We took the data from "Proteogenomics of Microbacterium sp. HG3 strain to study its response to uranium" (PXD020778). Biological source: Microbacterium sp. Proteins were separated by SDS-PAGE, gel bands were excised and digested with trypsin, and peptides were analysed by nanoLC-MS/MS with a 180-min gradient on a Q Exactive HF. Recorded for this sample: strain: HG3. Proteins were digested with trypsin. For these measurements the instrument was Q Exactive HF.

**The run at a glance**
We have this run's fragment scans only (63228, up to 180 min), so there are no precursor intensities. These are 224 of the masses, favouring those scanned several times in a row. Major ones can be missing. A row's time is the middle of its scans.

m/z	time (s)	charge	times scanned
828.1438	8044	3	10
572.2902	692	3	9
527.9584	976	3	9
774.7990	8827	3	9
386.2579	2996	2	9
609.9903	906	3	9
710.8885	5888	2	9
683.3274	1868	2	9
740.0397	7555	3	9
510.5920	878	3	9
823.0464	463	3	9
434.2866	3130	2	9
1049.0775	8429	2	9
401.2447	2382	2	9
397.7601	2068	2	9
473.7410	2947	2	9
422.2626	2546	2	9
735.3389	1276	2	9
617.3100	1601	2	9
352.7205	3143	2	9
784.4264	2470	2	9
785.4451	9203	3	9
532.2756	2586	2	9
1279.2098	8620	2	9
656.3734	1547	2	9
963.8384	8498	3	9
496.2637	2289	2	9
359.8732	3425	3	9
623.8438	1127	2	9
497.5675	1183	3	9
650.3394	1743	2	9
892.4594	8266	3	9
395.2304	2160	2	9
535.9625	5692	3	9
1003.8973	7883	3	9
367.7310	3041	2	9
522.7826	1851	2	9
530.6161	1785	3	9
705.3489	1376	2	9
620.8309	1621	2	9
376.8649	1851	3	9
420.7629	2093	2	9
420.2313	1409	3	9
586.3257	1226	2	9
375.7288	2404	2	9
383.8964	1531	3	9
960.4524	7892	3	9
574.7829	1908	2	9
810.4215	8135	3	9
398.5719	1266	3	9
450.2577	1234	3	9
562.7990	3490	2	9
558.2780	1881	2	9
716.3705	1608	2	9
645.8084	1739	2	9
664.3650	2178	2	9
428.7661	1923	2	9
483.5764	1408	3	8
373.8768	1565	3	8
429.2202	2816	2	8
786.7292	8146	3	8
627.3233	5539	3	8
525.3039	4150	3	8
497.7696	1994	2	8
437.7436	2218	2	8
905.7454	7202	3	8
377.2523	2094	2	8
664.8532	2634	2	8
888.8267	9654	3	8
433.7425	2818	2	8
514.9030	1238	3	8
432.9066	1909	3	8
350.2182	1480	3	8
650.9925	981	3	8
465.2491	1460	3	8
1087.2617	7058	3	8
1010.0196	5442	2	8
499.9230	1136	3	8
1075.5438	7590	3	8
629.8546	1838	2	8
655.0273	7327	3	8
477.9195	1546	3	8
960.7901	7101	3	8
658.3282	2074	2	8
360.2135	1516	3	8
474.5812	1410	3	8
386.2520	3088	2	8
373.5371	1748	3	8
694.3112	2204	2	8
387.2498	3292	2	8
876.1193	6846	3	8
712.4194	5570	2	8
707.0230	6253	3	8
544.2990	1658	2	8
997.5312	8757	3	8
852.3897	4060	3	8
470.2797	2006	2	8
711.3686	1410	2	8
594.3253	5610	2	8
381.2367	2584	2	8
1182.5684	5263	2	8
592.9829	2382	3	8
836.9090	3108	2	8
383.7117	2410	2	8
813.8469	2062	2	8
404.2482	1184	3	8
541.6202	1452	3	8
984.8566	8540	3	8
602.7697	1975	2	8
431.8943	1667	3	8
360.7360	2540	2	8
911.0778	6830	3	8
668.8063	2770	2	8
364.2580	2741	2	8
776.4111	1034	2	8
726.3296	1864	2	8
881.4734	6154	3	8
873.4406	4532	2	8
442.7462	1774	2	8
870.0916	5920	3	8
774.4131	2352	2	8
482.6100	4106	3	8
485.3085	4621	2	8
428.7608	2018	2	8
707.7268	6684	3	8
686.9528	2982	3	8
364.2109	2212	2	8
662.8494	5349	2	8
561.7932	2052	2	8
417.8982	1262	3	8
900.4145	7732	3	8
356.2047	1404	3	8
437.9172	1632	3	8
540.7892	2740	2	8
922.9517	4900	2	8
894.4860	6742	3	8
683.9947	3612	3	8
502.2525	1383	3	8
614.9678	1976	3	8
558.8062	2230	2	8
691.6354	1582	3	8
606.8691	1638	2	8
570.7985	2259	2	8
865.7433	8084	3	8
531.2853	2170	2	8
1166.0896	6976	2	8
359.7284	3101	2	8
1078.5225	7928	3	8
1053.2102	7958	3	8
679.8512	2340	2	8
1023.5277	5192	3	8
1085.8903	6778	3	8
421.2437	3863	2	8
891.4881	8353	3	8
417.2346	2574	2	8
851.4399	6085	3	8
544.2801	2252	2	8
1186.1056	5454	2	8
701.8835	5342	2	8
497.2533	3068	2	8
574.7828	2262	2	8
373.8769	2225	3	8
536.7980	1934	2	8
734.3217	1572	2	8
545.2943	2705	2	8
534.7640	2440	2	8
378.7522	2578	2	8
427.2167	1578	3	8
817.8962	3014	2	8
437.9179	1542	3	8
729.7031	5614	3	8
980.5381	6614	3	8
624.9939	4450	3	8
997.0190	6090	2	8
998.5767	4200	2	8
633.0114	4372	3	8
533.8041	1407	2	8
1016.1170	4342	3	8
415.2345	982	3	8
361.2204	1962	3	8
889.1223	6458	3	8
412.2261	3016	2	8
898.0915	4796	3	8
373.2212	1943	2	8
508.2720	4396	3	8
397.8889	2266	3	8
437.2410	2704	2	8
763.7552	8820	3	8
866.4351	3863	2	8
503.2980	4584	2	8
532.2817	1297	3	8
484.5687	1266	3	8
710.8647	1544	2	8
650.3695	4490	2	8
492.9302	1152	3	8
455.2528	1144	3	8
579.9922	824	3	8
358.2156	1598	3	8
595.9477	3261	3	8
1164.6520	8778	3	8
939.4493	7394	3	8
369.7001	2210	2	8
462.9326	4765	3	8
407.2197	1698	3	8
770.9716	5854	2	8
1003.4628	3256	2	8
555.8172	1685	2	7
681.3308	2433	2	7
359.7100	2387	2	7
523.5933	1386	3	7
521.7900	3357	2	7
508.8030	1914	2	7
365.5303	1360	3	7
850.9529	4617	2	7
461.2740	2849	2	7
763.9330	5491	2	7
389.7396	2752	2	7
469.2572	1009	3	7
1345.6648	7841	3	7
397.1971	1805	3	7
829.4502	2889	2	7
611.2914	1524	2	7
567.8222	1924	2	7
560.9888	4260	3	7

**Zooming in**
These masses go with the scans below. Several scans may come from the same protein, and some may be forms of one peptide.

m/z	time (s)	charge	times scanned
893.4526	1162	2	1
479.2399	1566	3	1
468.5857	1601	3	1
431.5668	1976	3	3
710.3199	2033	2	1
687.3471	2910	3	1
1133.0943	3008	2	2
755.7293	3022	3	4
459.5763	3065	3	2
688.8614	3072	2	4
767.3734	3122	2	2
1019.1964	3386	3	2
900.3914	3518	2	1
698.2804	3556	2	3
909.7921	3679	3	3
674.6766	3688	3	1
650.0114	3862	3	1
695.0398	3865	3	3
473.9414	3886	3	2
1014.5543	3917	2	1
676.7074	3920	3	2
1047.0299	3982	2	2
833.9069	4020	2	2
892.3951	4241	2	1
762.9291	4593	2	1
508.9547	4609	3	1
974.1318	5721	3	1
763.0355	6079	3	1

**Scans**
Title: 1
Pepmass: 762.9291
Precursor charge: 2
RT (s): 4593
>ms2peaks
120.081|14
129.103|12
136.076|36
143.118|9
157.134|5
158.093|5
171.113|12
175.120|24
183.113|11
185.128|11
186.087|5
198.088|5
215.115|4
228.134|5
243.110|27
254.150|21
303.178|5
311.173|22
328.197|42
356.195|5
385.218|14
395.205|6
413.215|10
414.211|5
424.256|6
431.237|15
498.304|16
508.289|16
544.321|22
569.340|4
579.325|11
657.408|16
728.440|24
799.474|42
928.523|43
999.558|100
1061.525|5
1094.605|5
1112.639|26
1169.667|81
Proposed peptide: GGAGLGLAEAAILQQR
Probability: 99%
Peak labels: 175.120 y1; 303.178 y2; 431.237 y3; 544.321 y4; 657.408 y5; 728.440 y6; 799.474 y7; 928.523 y8; 999.558 y9; 1112.639 y10; 1169.667 y11; 186.087 b3; 243.110 b4; 356.195 b5; 413.215 b6; 414.211 y3-NH3; 395.205 b6-H2O; 508.289 b7-H2O; 579.325 b8-H2O; 158.093 a3; 215.115 a4; 328.197 a5; 385.218 a6; 143.118 int(GL-CO); 157.134 int(LA-CO); 171.113 int(GL); 185.128 int(LA); 228.134 int(GLG)

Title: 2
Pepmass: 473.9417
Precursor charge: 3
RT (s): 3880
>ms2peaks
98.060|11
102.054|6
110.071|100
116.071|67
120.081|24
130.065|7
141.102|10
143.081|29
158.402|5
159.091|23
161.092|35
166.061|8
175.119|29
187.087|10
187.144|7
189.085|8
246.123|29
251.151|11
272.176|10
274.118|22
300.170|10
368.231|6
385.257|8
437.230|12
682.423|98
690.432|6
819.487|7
Proposed peptide: STIWLHPSIPLR
Probability: 65%
Alternatives: STIWIHPSIPLR, 15%; STLWLHPSIPLR, 15%
Mass alone cannot separate the I and L versions.
Peak labels (first sequence): 175.119 y1; 385.257 y3; 682.423 y6; 819.487 y7; 189.085 b2; 368.231 y3-NH3; 161.092 a2; 251.151 int(LH); 272.176 int(IW-CO); 300.170 int(IW); 437.230 int(WLH); 110.071 immonium H; 159.091 immonium W

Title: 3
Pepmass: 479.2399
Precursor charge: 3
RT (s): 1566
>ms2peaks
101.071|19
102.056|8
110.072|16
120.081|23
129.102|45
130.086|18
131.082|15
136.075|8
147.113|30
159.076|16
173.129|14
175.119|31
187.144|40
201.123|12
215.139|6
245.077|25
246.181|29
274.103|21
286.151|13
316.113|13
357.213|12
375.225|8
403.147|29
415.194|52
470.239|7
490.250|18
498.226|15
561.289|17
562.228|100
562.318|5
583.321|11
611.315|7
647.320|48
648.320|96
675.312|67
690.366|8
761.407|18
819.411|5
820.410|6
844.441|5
Proposed peptide: REEM(+15.99)LLSADEVK
Probability: 99%
Peak labels: 147.113 y1; 246.181 y2; 375.225 y3; 490.250 y4; 561.289 y5; 648.320 y6; 761.407 y7; 286.151 b2; 415.194 b3; 562.228 b4; 675.312 b5; 129.102 y1-H2O; 130.086 y1-NH3; 357.213 y3-H2O; 611.315 b5-CH4SO; 647.320 a5; 131.082 int(SA-CO); 159.076 int(SA); 173.129 int(LS-CO); 201.123 int(LS); 245.077 int(DE); 274.103 int(SAD); 316.113 int(ADE); 403.147 int(SADE); 102.056 immonium E

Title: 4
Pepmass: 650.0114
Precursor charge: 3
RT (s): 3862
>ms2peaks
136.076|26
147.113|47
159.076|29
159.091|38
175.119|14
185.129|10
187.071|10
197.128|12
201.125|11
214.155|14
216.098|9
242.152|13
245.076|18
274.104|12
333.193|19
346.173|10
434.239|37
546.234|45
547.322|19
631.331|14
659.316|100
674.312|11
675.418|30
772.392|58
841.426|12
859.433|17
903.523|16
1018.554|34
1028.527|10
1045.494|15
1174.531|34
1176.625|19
Proposed peptide: REEMLLSADEVKITWK
Probability: 99%
Peak labels: 147.113 y1; 333.193 y2; 434.239 y3; 547.322 y4; 675.418 y5; 903.523 y7; 1018.554 y8; 1176.625 y10; 546.234 b4; 659.316 b5; 772.392 b6; 859.433 b7; 1045.494 b9; 1174.531 b10; 841.426 b7-H2O; 159.076 int(SA); 187.071 int(AD); 201.125 int(LS); 245.076 int(DE); 274.104 int(SAD); 159.091 immonium W

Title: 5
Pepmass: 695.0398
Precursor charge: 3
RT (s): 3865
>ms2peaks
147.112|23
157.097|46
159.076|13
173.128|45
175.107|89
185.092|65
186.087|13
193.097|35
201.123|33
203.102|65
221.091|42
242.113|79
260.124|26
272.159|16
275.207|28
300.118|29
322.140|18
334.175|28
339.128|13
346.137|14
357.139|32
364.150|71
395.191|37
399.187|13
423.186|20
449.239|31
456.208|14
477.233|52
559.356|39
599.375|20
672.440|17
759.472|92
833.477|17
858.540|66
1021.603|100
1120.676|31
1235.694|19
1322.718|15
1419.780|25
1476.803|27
Proposed peptide: TTGYLAGPSDVYVSLGQVKK
Probability: 99%
Peak labels: 147.112 y1; 275.207 y2; 559.356 y5; 672.440 y6; 759.472 y7; 858.540 y8; 1021.603 y9; 1120.676 y10; 1235.694 y11; 1322.718 y12; 1419.780 y13; 1476.803 y14; 203.102 b2; 260.124 b3; 423.186 b4; 185.092 b2-H2O; 242.113 b3-H2O; 175.107 a2; 395.191 a4; 159.076 int(TG); 173.128 int(SL-CO); 186.087 int(GQ); 193.097 int(GY-CO); 201.123 int(SL); 221.091 int(GY); 300.118 int(PSD); 322.140 int(TGY); 334.175 int(GYL); 357.139 int(GPSD); 399.187 int(PSDV); 449.239 int(VYVS); 477.233 int(DVYV)

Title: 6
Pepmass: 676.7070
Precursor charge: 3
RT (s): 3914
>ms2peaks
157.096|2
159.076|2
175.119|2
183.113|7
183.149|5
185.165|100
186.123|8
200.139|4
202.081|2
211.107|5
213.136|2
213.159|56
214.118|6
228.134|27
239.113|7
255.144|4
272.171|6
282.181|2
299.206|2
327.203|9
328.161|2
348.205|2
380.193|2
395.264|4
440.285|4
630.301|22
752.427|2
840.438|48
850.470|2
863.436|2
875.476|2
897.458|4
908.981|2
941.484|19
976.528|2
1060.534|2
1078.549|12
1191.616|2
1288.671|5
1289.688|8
Proposed peptide: LVLNVNSPIHTPLPC(+57.02)TPR
Probability: 99%
Peak labels: 175.119 y1; 272.171 y2; 630.301 y5; 840.438 y7; 941.484 y8; 1078.549 y9; 1191.616 y10; 1288.671 y11; 213.159 b2; 440.285 b4; 255.144 y2-NH3; 1060.534 y9-H2O; 185.165 a2; 186.123 int(NV-CO); 200.139 int(LN-CO); 202.081 int(NS); 214.118 int(NV); 228.134 int(LN); 239.113 int(HT); 327.203 int(VLN); 328.161 int(NVN); 348.205 int(PIH)

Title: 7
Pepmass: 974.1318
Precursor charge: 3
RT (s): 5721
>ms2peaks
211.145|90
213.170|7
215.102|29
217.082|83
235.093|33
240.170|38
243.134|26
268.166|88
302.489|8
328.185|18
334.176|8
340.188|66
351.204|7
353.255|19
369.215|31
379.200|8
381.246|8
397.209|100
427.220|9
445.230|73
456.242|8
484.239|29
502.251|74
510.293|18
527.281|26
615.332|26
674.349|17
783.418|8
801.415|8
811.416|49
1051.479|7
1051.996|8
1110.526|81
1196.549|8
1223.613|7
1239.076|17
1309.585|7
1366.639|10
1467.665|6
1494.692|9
Proposed peptide: DVLAGAFHPSDPESAHSTAASAWLGPLES
Probability: 90%
Peak labels: 235.093 y2; 445.230 y4; 502.251 y5; 615.332 y6; 801.415 y7; 215.102 b2; 328.185 b3; 456.242 b5; 527.281 b6; 674.349 b7; 811.416 b8; 1110.526 b11; 1494.692 b15; 217.082 y2-H2O; 427.220 y4-H2O; 484.239 y5-H2O; 783.418 y7-H2O; 397.209 b8-H2O^2; 1051.479 b22-H2O^2; 211.145 int(PL); 243.134 int(LE); 268.166 int(LGP); 340.188 int(PLE)

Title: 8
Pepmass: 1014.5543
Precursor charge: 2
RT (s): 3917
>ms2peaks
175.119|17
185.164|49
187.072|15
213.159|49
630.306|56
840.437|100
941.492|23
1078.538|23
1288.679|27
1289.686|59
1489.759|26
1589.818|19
The same neutral mass as scan 6, at another charge and at about the same time. Shared peaks include that scan's b2, y1, y5, y7, y8, y9 and y11.
Proposed peptide: LVLNVNSPIHTPLPC(+57.02)TPR
Probability: 90%
Peak labels: 175.119 y1; 630.306 y5; 840.437 y7; 941.492 y8; 1078.538 y9; 1288.679 y11; 1489.759 y13; 213.159 b2; 185.164 a2

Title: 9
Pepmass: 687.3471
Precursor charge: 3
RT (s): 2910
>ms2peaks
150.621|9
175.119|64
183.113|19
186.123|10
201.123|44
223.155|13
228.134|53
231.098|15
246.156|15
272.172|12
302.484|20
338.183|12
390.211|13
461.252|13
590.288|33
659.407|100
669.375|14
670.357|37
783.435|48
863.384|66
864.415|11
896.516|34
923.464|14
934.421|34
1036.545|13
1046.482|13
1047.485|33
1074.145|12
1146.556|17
Proposed peptide: IERLEAAITEAGSEEAGSAR
Probability: 99%
Peak labels: 175.119 y1; 246.156 y2; 390.211 y4; 461.252 y5; 590.288 y6; 863.384 y9; 934.421 y10; 783.435 b7; 896.516 b8; 864.415 b17^2; 231.098 int(TE)

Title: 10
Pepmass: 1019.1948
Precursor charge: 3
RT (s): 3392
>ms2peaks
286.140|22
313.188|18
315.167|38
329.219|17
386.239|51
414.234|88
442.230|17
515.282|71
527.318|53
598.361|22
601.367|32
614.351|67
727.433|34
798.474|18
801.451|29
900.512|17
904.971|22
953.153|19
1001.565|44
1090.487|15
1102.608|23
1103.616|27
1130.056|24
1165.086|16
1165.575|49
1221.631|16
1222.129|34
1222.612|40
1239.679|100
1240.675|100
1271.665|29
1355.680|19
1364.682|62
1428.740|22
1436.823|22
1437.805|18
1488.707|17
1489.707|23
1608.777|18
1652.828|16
Proposed peptide: TVKGEVIASTFDRPAEDHTTVAELAIER
Probability: 90%
Peak labels: 601.367 y5; 801.451 y7; 900.512 y8; 1001.565 y9; 1102.608 y10; 1239.679 y11; 1165.086 y21^2; 1221.631 y22^2; 329.219 b3; 386.239 b4; 515.282 b5; 614.351 b6; 727.433 b7; 798.474 b8; 1355.680 y25-NH3^2; 286.140 int(GEV); 315.167 int(KGE); 414.234 int(VKGE); 1103.616 y10 M+1; 1222.129 y22^2 M+1; 1240.675 y11 M+1

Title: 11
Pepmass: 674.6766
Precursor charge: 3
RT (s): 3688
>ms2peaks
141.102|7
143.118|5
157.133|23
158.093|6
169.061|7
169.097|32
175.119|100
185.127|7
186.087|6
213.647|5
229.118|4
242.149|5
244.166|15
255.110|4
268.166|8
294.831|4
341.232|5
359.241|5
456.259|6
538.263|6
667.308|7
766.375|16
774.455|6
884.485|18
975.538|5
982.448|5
Proposed peptide: ALRDLLSDRTDVEFTDR
Probability: 90%
Peak labels: 175.119 y1; 538.263 y4; 667.308 y5; 766.375 y6; 982.448 y8; 185.127 b2; 341.232 b3; 456.259 b4; 884.485 b8; 158.093 y1-NH3; 157.133 a2; 229.118 int(DL)

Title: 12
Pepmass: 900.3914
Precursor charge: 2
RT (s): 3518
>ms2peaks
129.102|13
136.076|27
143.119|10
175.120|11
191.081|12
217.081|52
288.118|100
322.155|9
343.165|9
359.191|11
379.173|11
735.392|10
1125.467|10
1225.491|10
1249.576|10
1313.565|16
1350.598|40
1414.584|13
Proposed peptide: TDAVTTSDDWDTLGM(+15.99)R
Probability: 90%
Peak labels: 175.120 y1; 322.155 y2; 379.173 y3; 217.081 b2; 288.118 b3

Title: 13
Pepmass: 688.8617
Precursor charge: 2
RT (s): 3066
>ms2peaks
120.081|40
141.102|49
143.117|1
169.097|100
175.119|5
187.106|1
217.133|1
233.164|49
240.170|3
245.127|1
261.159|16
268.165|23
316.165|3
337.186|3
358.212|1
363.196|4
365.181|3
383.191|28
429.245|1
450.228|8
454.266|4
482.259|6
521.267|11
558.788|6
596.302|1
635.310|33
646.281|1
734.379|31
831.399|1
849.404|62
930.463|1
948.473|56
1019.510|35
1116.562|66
Proposed peptide: IFPAVDVNASSTR
Probability: 99%
Peak labels: 175.119 y1; 363.196 y3; 450.228 y4; 521.267 y5; 635.310 y6; 734.379 y7; 849.404 y8; 948.473 y9; 1019.510 y10; 1116.562 y11; 558.788 y11^2; 261.159 b2; 358.212 b3; 429.245 b4; 831.399 y8-H2O; 930.463 y9-H2O; 233.164 a2; 141.102 int(PA-CO); 169.097 int(PA); 217.133 int(FP-CO); 245.127 int(FP); 268.165 int(PAV); 316.165 int(FPA); 383.191 int(PAVD); 482.259 int(PAVDV); 596.302 int(PAVDVN); 120.081 immonium F

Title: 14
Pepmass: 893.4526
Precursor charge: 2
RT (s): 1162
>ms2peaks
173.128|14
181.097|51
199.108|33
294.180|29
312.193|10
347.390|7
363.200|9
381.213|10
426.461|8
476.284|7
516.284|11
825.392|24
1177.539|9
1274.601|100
Proposed peptide: SIPTLPSGAHGHDNNIR
Probability: 90%
Peak labels: 516.284 y4; 825.392 y7; 1177.539 y11; 1274.601 y12; 381.213 b4-H2O; 173.128 a2; 181.097 int(PT-H2O); 199.108 int(PT); 294.180 int(IPT-H2O); 312.193 int(IPT)

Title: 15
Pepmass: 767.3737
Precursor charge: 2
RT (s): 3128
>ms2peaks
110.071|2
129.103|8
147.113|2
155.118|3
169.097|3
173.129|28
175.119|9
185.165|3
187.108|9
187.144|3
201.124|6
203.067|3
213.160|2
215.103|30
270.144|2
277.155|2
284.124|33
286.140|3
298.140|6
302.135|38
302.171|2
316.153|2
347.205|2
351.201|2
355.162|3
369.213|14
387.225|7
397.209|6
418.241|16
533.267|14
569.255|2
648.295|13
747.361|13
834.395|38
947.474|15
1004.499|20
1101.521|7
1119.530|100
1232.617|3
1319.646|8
Proposed peptide: VDSIN(+0.98)GLSVDDAATR
Probability: 99%
Peak labels: 175.119 y1; 347.205 y3; 418.241 y4; 533.267 y5; 648.295 y6; 747.361 y7; 834.395 y8; 947.474 y9; 1004.499 y10; 1119.530 y11; 1232.617 y12; 1319.646 y13; 215.103 b2; 302.135 b3; 1101.521 y11-H2O; 284.124 b3-H2O; 397.209 b4-H2O; 569.255 b6-H2O; 187.108 a2; 173.129 int(SI-CO); 201.124 int(SI); 203.067 int(DS); 286.140 int(IN(+0.98)G); 298.140 int(DSI-H2O); 316.153 int(DSI)

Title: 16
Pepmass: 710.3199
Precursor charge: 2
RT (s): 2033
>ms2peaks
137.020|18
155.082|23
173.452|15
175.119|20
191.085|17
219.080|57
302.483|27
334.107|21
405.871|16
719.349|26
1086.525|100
Proposed peptide: M(+15.99)ADPNGVTQWER
Probability: 90%
Peak labels: 175.119 y1; 719.349 y5; 1086.525 y9; 219.080 b2; 334.107 b3; 155.082 b2-CH4SO; 191.085 a2

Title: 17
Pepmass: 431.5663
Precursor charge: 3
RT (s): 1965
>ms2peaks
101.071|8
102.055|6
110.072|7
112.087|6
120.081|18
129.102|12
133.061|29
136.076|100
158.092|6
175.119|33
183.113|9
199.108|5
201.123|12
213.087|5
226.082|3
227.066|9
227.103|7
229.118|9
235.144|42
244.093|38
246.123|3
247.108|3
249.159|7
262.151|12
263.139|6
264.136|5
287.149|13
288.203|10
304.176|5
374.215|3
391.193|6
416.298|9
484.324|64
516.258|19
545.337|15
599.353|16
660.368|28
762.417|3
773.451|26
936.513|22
Proposed peptide: IDQYLDEKLR
Probability: 99%
Peak labels: 175.119 y1; 288.203 y2; 416.298 y3; 545.337 y4; 660.368 y5; 773.451 y6; 936.513 y7; 229.118 b2; 158.092 y1-NH3; 201.123 a2; 244.093 int(DQ); 101.071 immonium Q; 102.055 immonium E; 112.087 immonium R-NH3; 136.076 immonium Y

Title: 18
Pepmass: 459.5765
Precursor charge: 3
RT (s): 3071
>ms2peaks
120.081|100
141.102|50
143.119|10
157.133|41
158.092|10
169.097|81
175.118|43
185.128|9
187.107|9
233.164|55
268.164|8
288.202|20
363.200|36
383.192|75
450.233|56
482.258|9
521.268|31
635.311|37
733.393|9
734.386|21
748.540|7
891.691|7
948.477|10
The same neutral mass as scan 13, in a different charge state and at about the same time. The peaks in common include scan 13's y1, y3, y4, y5, y6, y7 and y9.
Proposed peptide: IFPAVDVNASSTR
Probability: 99%
Peak labels: 175.118 y1; 363.200 y3; 450.233 y4; 521.268 y5; 635.311 y6; 734.386 y7; 948.477 y9; 158.092 y1-NH3; 233.164 a2; 141.102 int(PA-CO); 169.097 int(PA); 268.164 int(PAV); 383.192 int(PAVD); 120.081 immonium F

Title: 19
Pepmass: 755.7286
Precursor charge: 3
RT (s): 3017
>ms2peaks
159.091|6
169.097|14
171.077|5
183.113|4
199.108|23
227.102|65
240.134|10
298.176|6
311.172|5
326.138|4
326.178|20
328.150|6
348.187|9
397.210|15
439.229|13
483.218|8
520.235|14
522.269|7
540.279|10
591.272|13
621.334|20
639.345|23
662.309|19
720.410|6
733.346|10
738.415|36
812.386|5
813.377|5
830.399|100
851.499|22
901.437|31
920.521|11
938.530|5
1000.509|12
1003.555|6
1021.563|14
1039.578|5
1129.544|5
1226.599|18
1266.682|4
Proposed peptide: TSHITVVLSTPEVAPAAAGDSNK
Probability: 99%
Peak labels: 348.187 y3; 520.235 y5; 591.272 y6; 662.309 y7; 733.346 y8; 830.399 y9; 901.437 y10; 1000.509 y11; 1129.544 y12; 1226.599 y13; 439.229 b4; 540.279 b5; 639.345 b6; 738.415 b7; 851.499 b8; 938.530 b9; 1039.578 b10; 812.386 y9-H2O; 813.377 y9-NH3; 171.077 b2-H2O; 522.269 b5-H2O; 621.334 b6-H2O; 311.172 b6-H2O^2; 720.410 b7-H2O; 920.521 b9-H2O; 1021.563 b10-H2O; 169.097 int(AP); 199.108 int(TP); 227.102 int(PE); 240.134 int(APA); 328.150 int(TPE); 397.210 int(PEVA); 483.218 int(PAAAGD)

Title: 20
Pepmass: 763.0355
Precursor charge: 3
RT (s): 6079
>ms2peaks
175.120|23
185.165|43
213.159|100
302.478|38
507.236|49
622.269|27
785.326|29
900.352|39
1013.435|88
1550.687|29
Proposed peptide: VLVEGETFANTLLDYDSMNR
Probability: 90%
Peak labels: 175.120 y1; 507.236 y4; 622.269 y5; 785.326 y6; 900.352 y7; 1013.435 y8; 213.159 b2; 185.165 a2

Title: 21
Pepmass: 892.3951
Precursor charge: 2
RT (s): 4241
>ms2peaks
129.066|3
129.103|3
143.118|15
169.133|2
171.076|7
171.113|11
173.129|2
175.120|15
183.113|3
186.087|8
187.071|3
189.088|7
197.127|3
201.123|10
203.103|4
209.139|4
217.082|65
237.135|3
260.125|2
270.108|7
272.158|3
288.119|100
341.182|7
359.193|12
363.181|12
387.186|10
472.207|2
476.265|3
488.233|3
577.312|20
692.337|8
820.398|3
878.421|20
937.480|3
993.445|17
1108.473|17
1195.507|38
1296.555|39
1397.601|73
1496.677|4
Against scan 12, this peptide measures about 15.99 Da lighter. Shared peaks include scan 12's b2, b3 and y1. Shifted by that mass: that scan's y3 to 363.181.
Proposed peptide: TDAVTTSDDWDTLGMR
Probability: 99%
Peak labels: 175.120 y1; 363.181 y3; 476.265 y4; 577.312 y5; 692.337 y6; 878.421 y7; 993.445 y8; 1108.473 y9; 1195.507 y10; 1296.555 y11; 1397.601 y12; 1496.677 y13; 217.082 b2; 288.119 b3; 387.186 b4; 488.233 b5; 270.108 b3-H2O; 189.088 a2; 260.125 a3; 359.193 a4; 143.118 int(AV-CO); 171.113 int(AV); 173.129 int(VT-CO); 183.113 int(VT-H2O); 187.071 int(DA); 201.123 int(VT); 203.103 int(TT)

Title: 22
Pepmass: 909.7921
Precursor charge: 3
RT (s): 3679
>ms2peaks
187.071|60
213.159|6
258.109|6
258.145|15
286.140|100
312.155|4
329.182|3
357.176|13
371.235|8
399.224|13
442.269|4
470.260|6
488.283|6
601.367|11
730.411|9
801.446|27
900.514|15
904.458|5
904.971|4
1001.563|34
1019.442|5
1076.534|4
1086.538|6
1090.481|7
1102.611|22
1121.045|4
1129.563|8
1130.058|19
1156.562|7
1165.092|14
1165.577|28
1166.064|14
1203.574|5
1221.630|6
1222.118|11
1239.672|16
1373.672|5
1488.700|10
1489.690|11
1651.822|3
Against scan 10, the neutral mass is about 328.21 Da lighter. The peaks in common include scan 10's y5, y7, y8, y9, y10 and y11. Moved by the same mass: scan 10's b5 to 187.071 (b2 here), b6 to 286.140 (b3 here), b7 to 399.224 (b4 here), b8 to 470.260 (b5 here).
Proposed peptide: GEVIASTFDRPAEDHTTVAELAIER
Probability: 99%
Peak labels: 488.283 y4; 601.367 y5; 730.411 y6; 801.446 y7; 900.514 y8; 1001.563 y9; 1102.611 y10; 1239.672 y11; 1651.822 y15; 1129.563 y20^2; 187.071 b2; 286.140 b3; 399.224 b4; 470.260 b5; 1076.534 b10; 1373.672 b13; 1488.700 b14; 1121.045 y20-NH3^2; 1156.562 b11-NH3; 258.145 a3; 442.269 a5; 213.159 int(VI); 1130.058 y20^2 M+1

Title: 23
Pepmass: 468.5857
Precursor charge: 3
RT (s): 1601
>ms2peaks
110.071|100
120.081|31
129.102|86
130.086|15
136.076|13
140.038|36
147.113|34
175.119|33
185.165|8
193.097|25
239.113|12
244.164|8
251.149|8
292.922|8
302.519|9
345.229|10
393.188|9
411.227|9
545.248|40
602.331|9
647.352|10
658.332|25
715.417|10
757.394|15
Proposed peptide: WRSDLVVHTYK
Probability: 99%
Peak labels: 147.113 y1; 411.227 y3; 647.352 y5; 545.248 b4; 658.332 b5; 757.394 b6; 129.102 y1-H2O; 130.086 y1-NH3; 239.113 int(HT); 110.071 immonium H; 136.076 immonium Y

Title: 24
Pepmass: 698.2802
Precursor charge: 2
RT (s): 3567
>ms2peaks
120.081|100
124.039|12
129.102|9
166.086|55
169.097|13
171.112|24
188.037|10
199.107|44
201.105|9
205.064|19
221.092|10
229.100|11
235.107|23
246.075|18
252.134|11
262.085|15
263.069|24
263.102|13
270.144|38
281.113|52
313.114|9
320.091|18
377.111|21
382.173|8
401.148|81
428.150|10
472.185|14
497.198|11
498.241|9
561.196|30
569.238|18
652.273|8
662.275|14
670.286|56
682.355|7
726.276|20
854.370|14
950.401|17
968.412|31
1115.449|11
Proposed peptide: TPAPMGDPSGGM(+15.99)DF
Probability: 99%
Peak labels: 166.086 y1; 281.113 y2; 428.150 y3; 726.276 y7; 199.107 b2; 270.144 b3; 498.241 b5; 670.286 b7; 854.370 b9; 968.412 b11; 1115.449 b12; 263.102 y2-H2O; 662.275 y7-CH4SO; 252.134 b3-H2O; 652.273 b7-H2O; 950.401 b11-H2O; 171.112 a2; 169.097 int(PA); 201.105 int(PM-CO); 205.064 int(GM(+15.99)); 229.100 int(PM); 262.085 int(GGM(+15.99)); 263.069 int(M(+15.99)D); 320.091 int(GM(+15.99)D); 377.111 int(GGM(+15.99)D); 401.148 int(PMGD); 561.196 int(PSGGM(+15.99)D); 569.238 int(PAPMGD); 120.081 immonium F

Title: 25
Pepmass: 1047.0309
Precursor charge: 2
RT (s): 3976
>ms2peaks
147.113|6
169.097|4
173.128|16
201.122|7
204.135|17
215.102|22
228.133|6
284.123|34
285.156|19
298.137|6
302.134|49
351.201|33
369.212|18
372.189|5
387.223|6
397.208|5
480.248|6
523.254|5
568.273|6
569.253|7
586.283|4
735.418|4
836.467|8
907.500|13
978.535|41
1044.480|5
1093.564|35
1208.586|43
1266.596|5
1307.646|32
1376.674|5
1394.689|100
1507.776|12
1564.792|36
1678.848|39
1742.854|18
Compared with scan 15, this peptide measures about 559.31 Da heavier. Recurring here: scan 15's b2 and b3. Moved by the same mass: scan 15's y11 to 1678.848 (y16 here).
Proposed peptide: VDSINGLSVDDAATRVEFGK
Probability: 99%
Peak labels: 147.113 y1; 204.135 y2; 351.201 y3; 480.248 y4; 735.418 y6; 836.467 y7; 907.500 y8; 978.535 y9; 1093.564 y10; 1208.586 y11; 1307.646 y12; 1394.689 y13; 1507.776 y14; 1564.792 y15; 1678.848 y16; 215.102 b2; 302.134 b3; 586.283 b6; 1742.854 b17; 1376.674 y13-H2O; 284.123 b3-H2O; 397.208 b4-H2O; 568.273 b6-H2O; 569.253 b6-NH3; 173.128 int(SI-CO); 201.122 int(SI); 228.133 int(IN); 285.156 int(ING); 372.189 int(SING)

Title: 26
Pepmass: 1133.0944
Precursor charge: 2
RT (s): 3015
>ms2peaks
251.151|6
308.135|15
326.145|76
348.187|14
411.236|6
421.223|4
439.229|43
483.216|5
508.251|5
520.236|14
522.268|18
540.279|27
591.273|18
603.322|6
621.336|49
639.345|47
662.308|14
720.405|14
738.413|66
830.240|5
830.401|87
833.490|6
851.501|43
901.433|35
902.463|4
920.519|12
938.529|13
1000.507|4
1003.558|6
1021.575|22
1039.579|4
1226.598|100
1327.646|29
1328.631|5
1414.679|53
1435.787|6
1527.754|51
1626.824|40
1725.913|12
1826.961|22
The same neutral mass as scan 19, at another charge and at about the same time. Shared peaks include scan 19's y3, y5, y6, y7, y9, y10, y11 and y13.
Proposed peptide: TSHITVVLSTPEVAPAAAGDSNK
Probability: 99%
Peak labels: 348.187 y3; 520.236 y5; 591.273 y6; 662.308 y7; 830.401 y9; 901.433 y10; 1000.507 y11; 1226.598 y13; 1327.646 y14; 1414.679 y15; 1527.754 y16; 1626.824 y17; 1725.913 y18; 1826.961 y19; 326.145 b3; 439.229 b4; 540.279 b5; 639.345 b6; 738.413 b7; 851.501 b8; 938.529 b9; 1039.579 b10; 1435.787 b14; 308.135 b3-H2O; 421.223 b4-H2O; 522.268 b5-H2O; 621.336 b6-H2O; 720.405 b7-H2O; 833.490 b8-H2O; 920.519 b9-H2O; 1021.575 b10-H2O; 411.236 a4; 251.151 int(HI); 483.216 int(PAAAGD)

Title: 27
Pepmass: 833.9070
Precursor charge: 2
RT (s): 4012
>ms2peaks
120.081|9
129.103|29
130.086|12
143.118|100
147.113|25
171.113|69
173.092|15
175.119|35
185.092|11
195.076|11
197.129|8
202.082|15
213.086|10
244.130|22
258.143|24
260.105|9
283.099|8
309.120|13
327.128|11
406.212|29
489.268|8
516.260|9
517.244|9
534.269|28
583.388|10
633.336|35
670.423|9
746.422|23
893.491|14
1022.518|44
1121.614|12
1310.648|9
Proposed peptide: ETNSNVEFLVQMQK
Probability: 99%
Peak labels: 147.113 y1; 406.212 y3; 534.269 y4; 633.336 y5; 746.422 y6; 893.491 y7; 129.103 y1-H2O; 130.086 y1-NH3; 258.143 y2-NH3; 516.260 y4-H2O; 517.244 y4-NH3; 213.086 b2-H2O; 327.128 b3-H2O; 202.082 int(NS); 260.105 int(QM); 489.268 int(VEFL); 120.081 immonium F

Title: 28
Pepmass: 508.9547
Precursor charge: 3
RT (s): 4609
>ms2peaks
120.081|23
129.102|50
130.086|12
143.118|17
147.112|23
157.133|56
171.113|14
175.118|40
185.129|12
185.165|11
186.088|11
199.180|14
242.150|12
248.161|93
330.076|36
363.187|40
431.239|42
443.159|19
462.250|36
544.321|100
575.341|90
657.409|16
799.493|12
The same neutral mass as scan 1, at another charge and at about the same time. The peaks in common include scan 1's b3, y1, y3, y4, y5 and y7.
Proposed peptide: GGAGLGLAEAAILQQR
Probability: 90%
Peak labels: 175.118 y1; 431.239 y3; 544.321 y4; 657.409 y5; 799.493 y7; 186.088 b3; 242.150 int(AGL)

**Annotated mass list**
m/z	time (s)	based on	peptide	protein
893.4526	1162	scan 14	SIPTLPSGAHGHDNNIR	rho
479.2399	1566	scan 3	REEM(+15.99)LLSADEVK	rho
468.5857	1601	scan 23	WRSDLVVHTYK	-
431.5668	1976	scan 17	IDQYLDEKLR	-
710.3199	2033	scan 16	M(+15.99)ADPNGVTQWER	Cytochrome c biogenesis protein ResB (A0A4Y4BBB3)
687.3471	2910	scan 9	IERLEAAITEAGSEEAGSAR	-
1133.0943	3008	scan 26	TSHITVVLSTPEVAPAAAGDSNK	-
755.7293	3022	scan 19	TSHITVVLSTPEVAPAAAGDSNK	-
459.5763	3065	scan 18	IFPAVDVNASSTR	rho
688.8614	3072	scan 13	IFPAVDVNASSTR	rho
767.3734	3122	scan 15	VDSIN(+0.98)GLSVDDAATR	rho
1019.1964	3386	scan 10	TVKGEVIASTFDRPAEDHTTVAELAIER	rho
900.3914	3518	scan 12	TDAVTTSDDWDTLGM(+15.99)R	Acyl-CoA/acyl-ACP dehydrogenase (A0AAJ5SKD5)
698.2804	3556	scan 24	TPAPMGDPSGGM(+15.99)DF	-
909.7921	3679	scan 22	GEVIASTFDRPAEDHTTVAELAIER	rho
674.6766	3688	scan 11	ALRDLLSDRTDVEFTDR	-
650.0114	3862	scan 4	REEMLLSADEVKITWK	rho
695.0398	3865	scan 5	TTGYLAGPSDVYVSLGQVKK	rho
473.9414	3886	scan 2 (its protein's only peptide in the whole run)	STIWLHPSIPLR (I or L uncertain)	DUF7882 domain-containing protein (A0AAD3ZZH0) (rests on one peptide)
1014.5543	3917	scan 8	LVLNVNSPIHTPLPC(+57.02)TPR	-
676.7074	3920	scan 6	LVLNVNSPIHTPLPC(+57.02)TPR	-
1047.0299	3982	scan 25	VDSINGLSVDDAATRVEFGK	rho
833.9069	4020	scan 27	ETNSNVEFLVQMQK	rho
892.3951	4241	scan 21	TDAVTTSDDWDTLGMR	Acyl-CoA/acyl-ACP dehydrogenase (A0AAJ5SKD5)
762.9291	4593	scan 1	GGAGLGLAEAAILQQR	Acyl-CoA/acyl-ACP dehydrogenase (A0AAJ5SKD5)
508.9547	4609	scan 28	GGAGLGLAEAAILQQR	Acyl-CoA/acyl-ACP dehydrogenase (A0AAJ5SKD5)
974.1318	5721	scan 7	DVLAGAFHPSDPESAHSTAASAWLGPLES	Acyl-CoA/acyl-ACP dehydrogenase (A0AAJ5SKD5)
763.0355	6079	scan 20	VLVEGETFANTLLDYDSMNR	Cytochrome c biogenesis protein ResB (A0A4Y4BBB3)

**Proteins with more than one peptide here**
- Scans 1, 7, 12, 21 and 28: 3 peptides of Acyl-CoA/acyl-ACP dehydrogenase (PWF71_12185, A0AAJ5SKD5, Microbacterium maritypicum). These scans cover residues 54-69, 184-199 and 358-386 of its 386 residues.
- Scans 3, 4, 5, 10, 13, 14, 15, 18, 22, 25 and 27: 10 peptides of Transcription termination factor Rho (rho, A0A4Y4B8I8, Microbacterium maritypicum). These scans cover residues 268-287, 320-339, 423-450, 555-583 and 606-636 of its 636 residues.
- Scans 16 and 20: 2 peptides of Cytochrome c biogenesis protein ResB (MLI01_20580, A0A4Y4BBB3, Microbacterium maritypicum). These scans cover residues 97-108 and 264-283 of its 618 residues.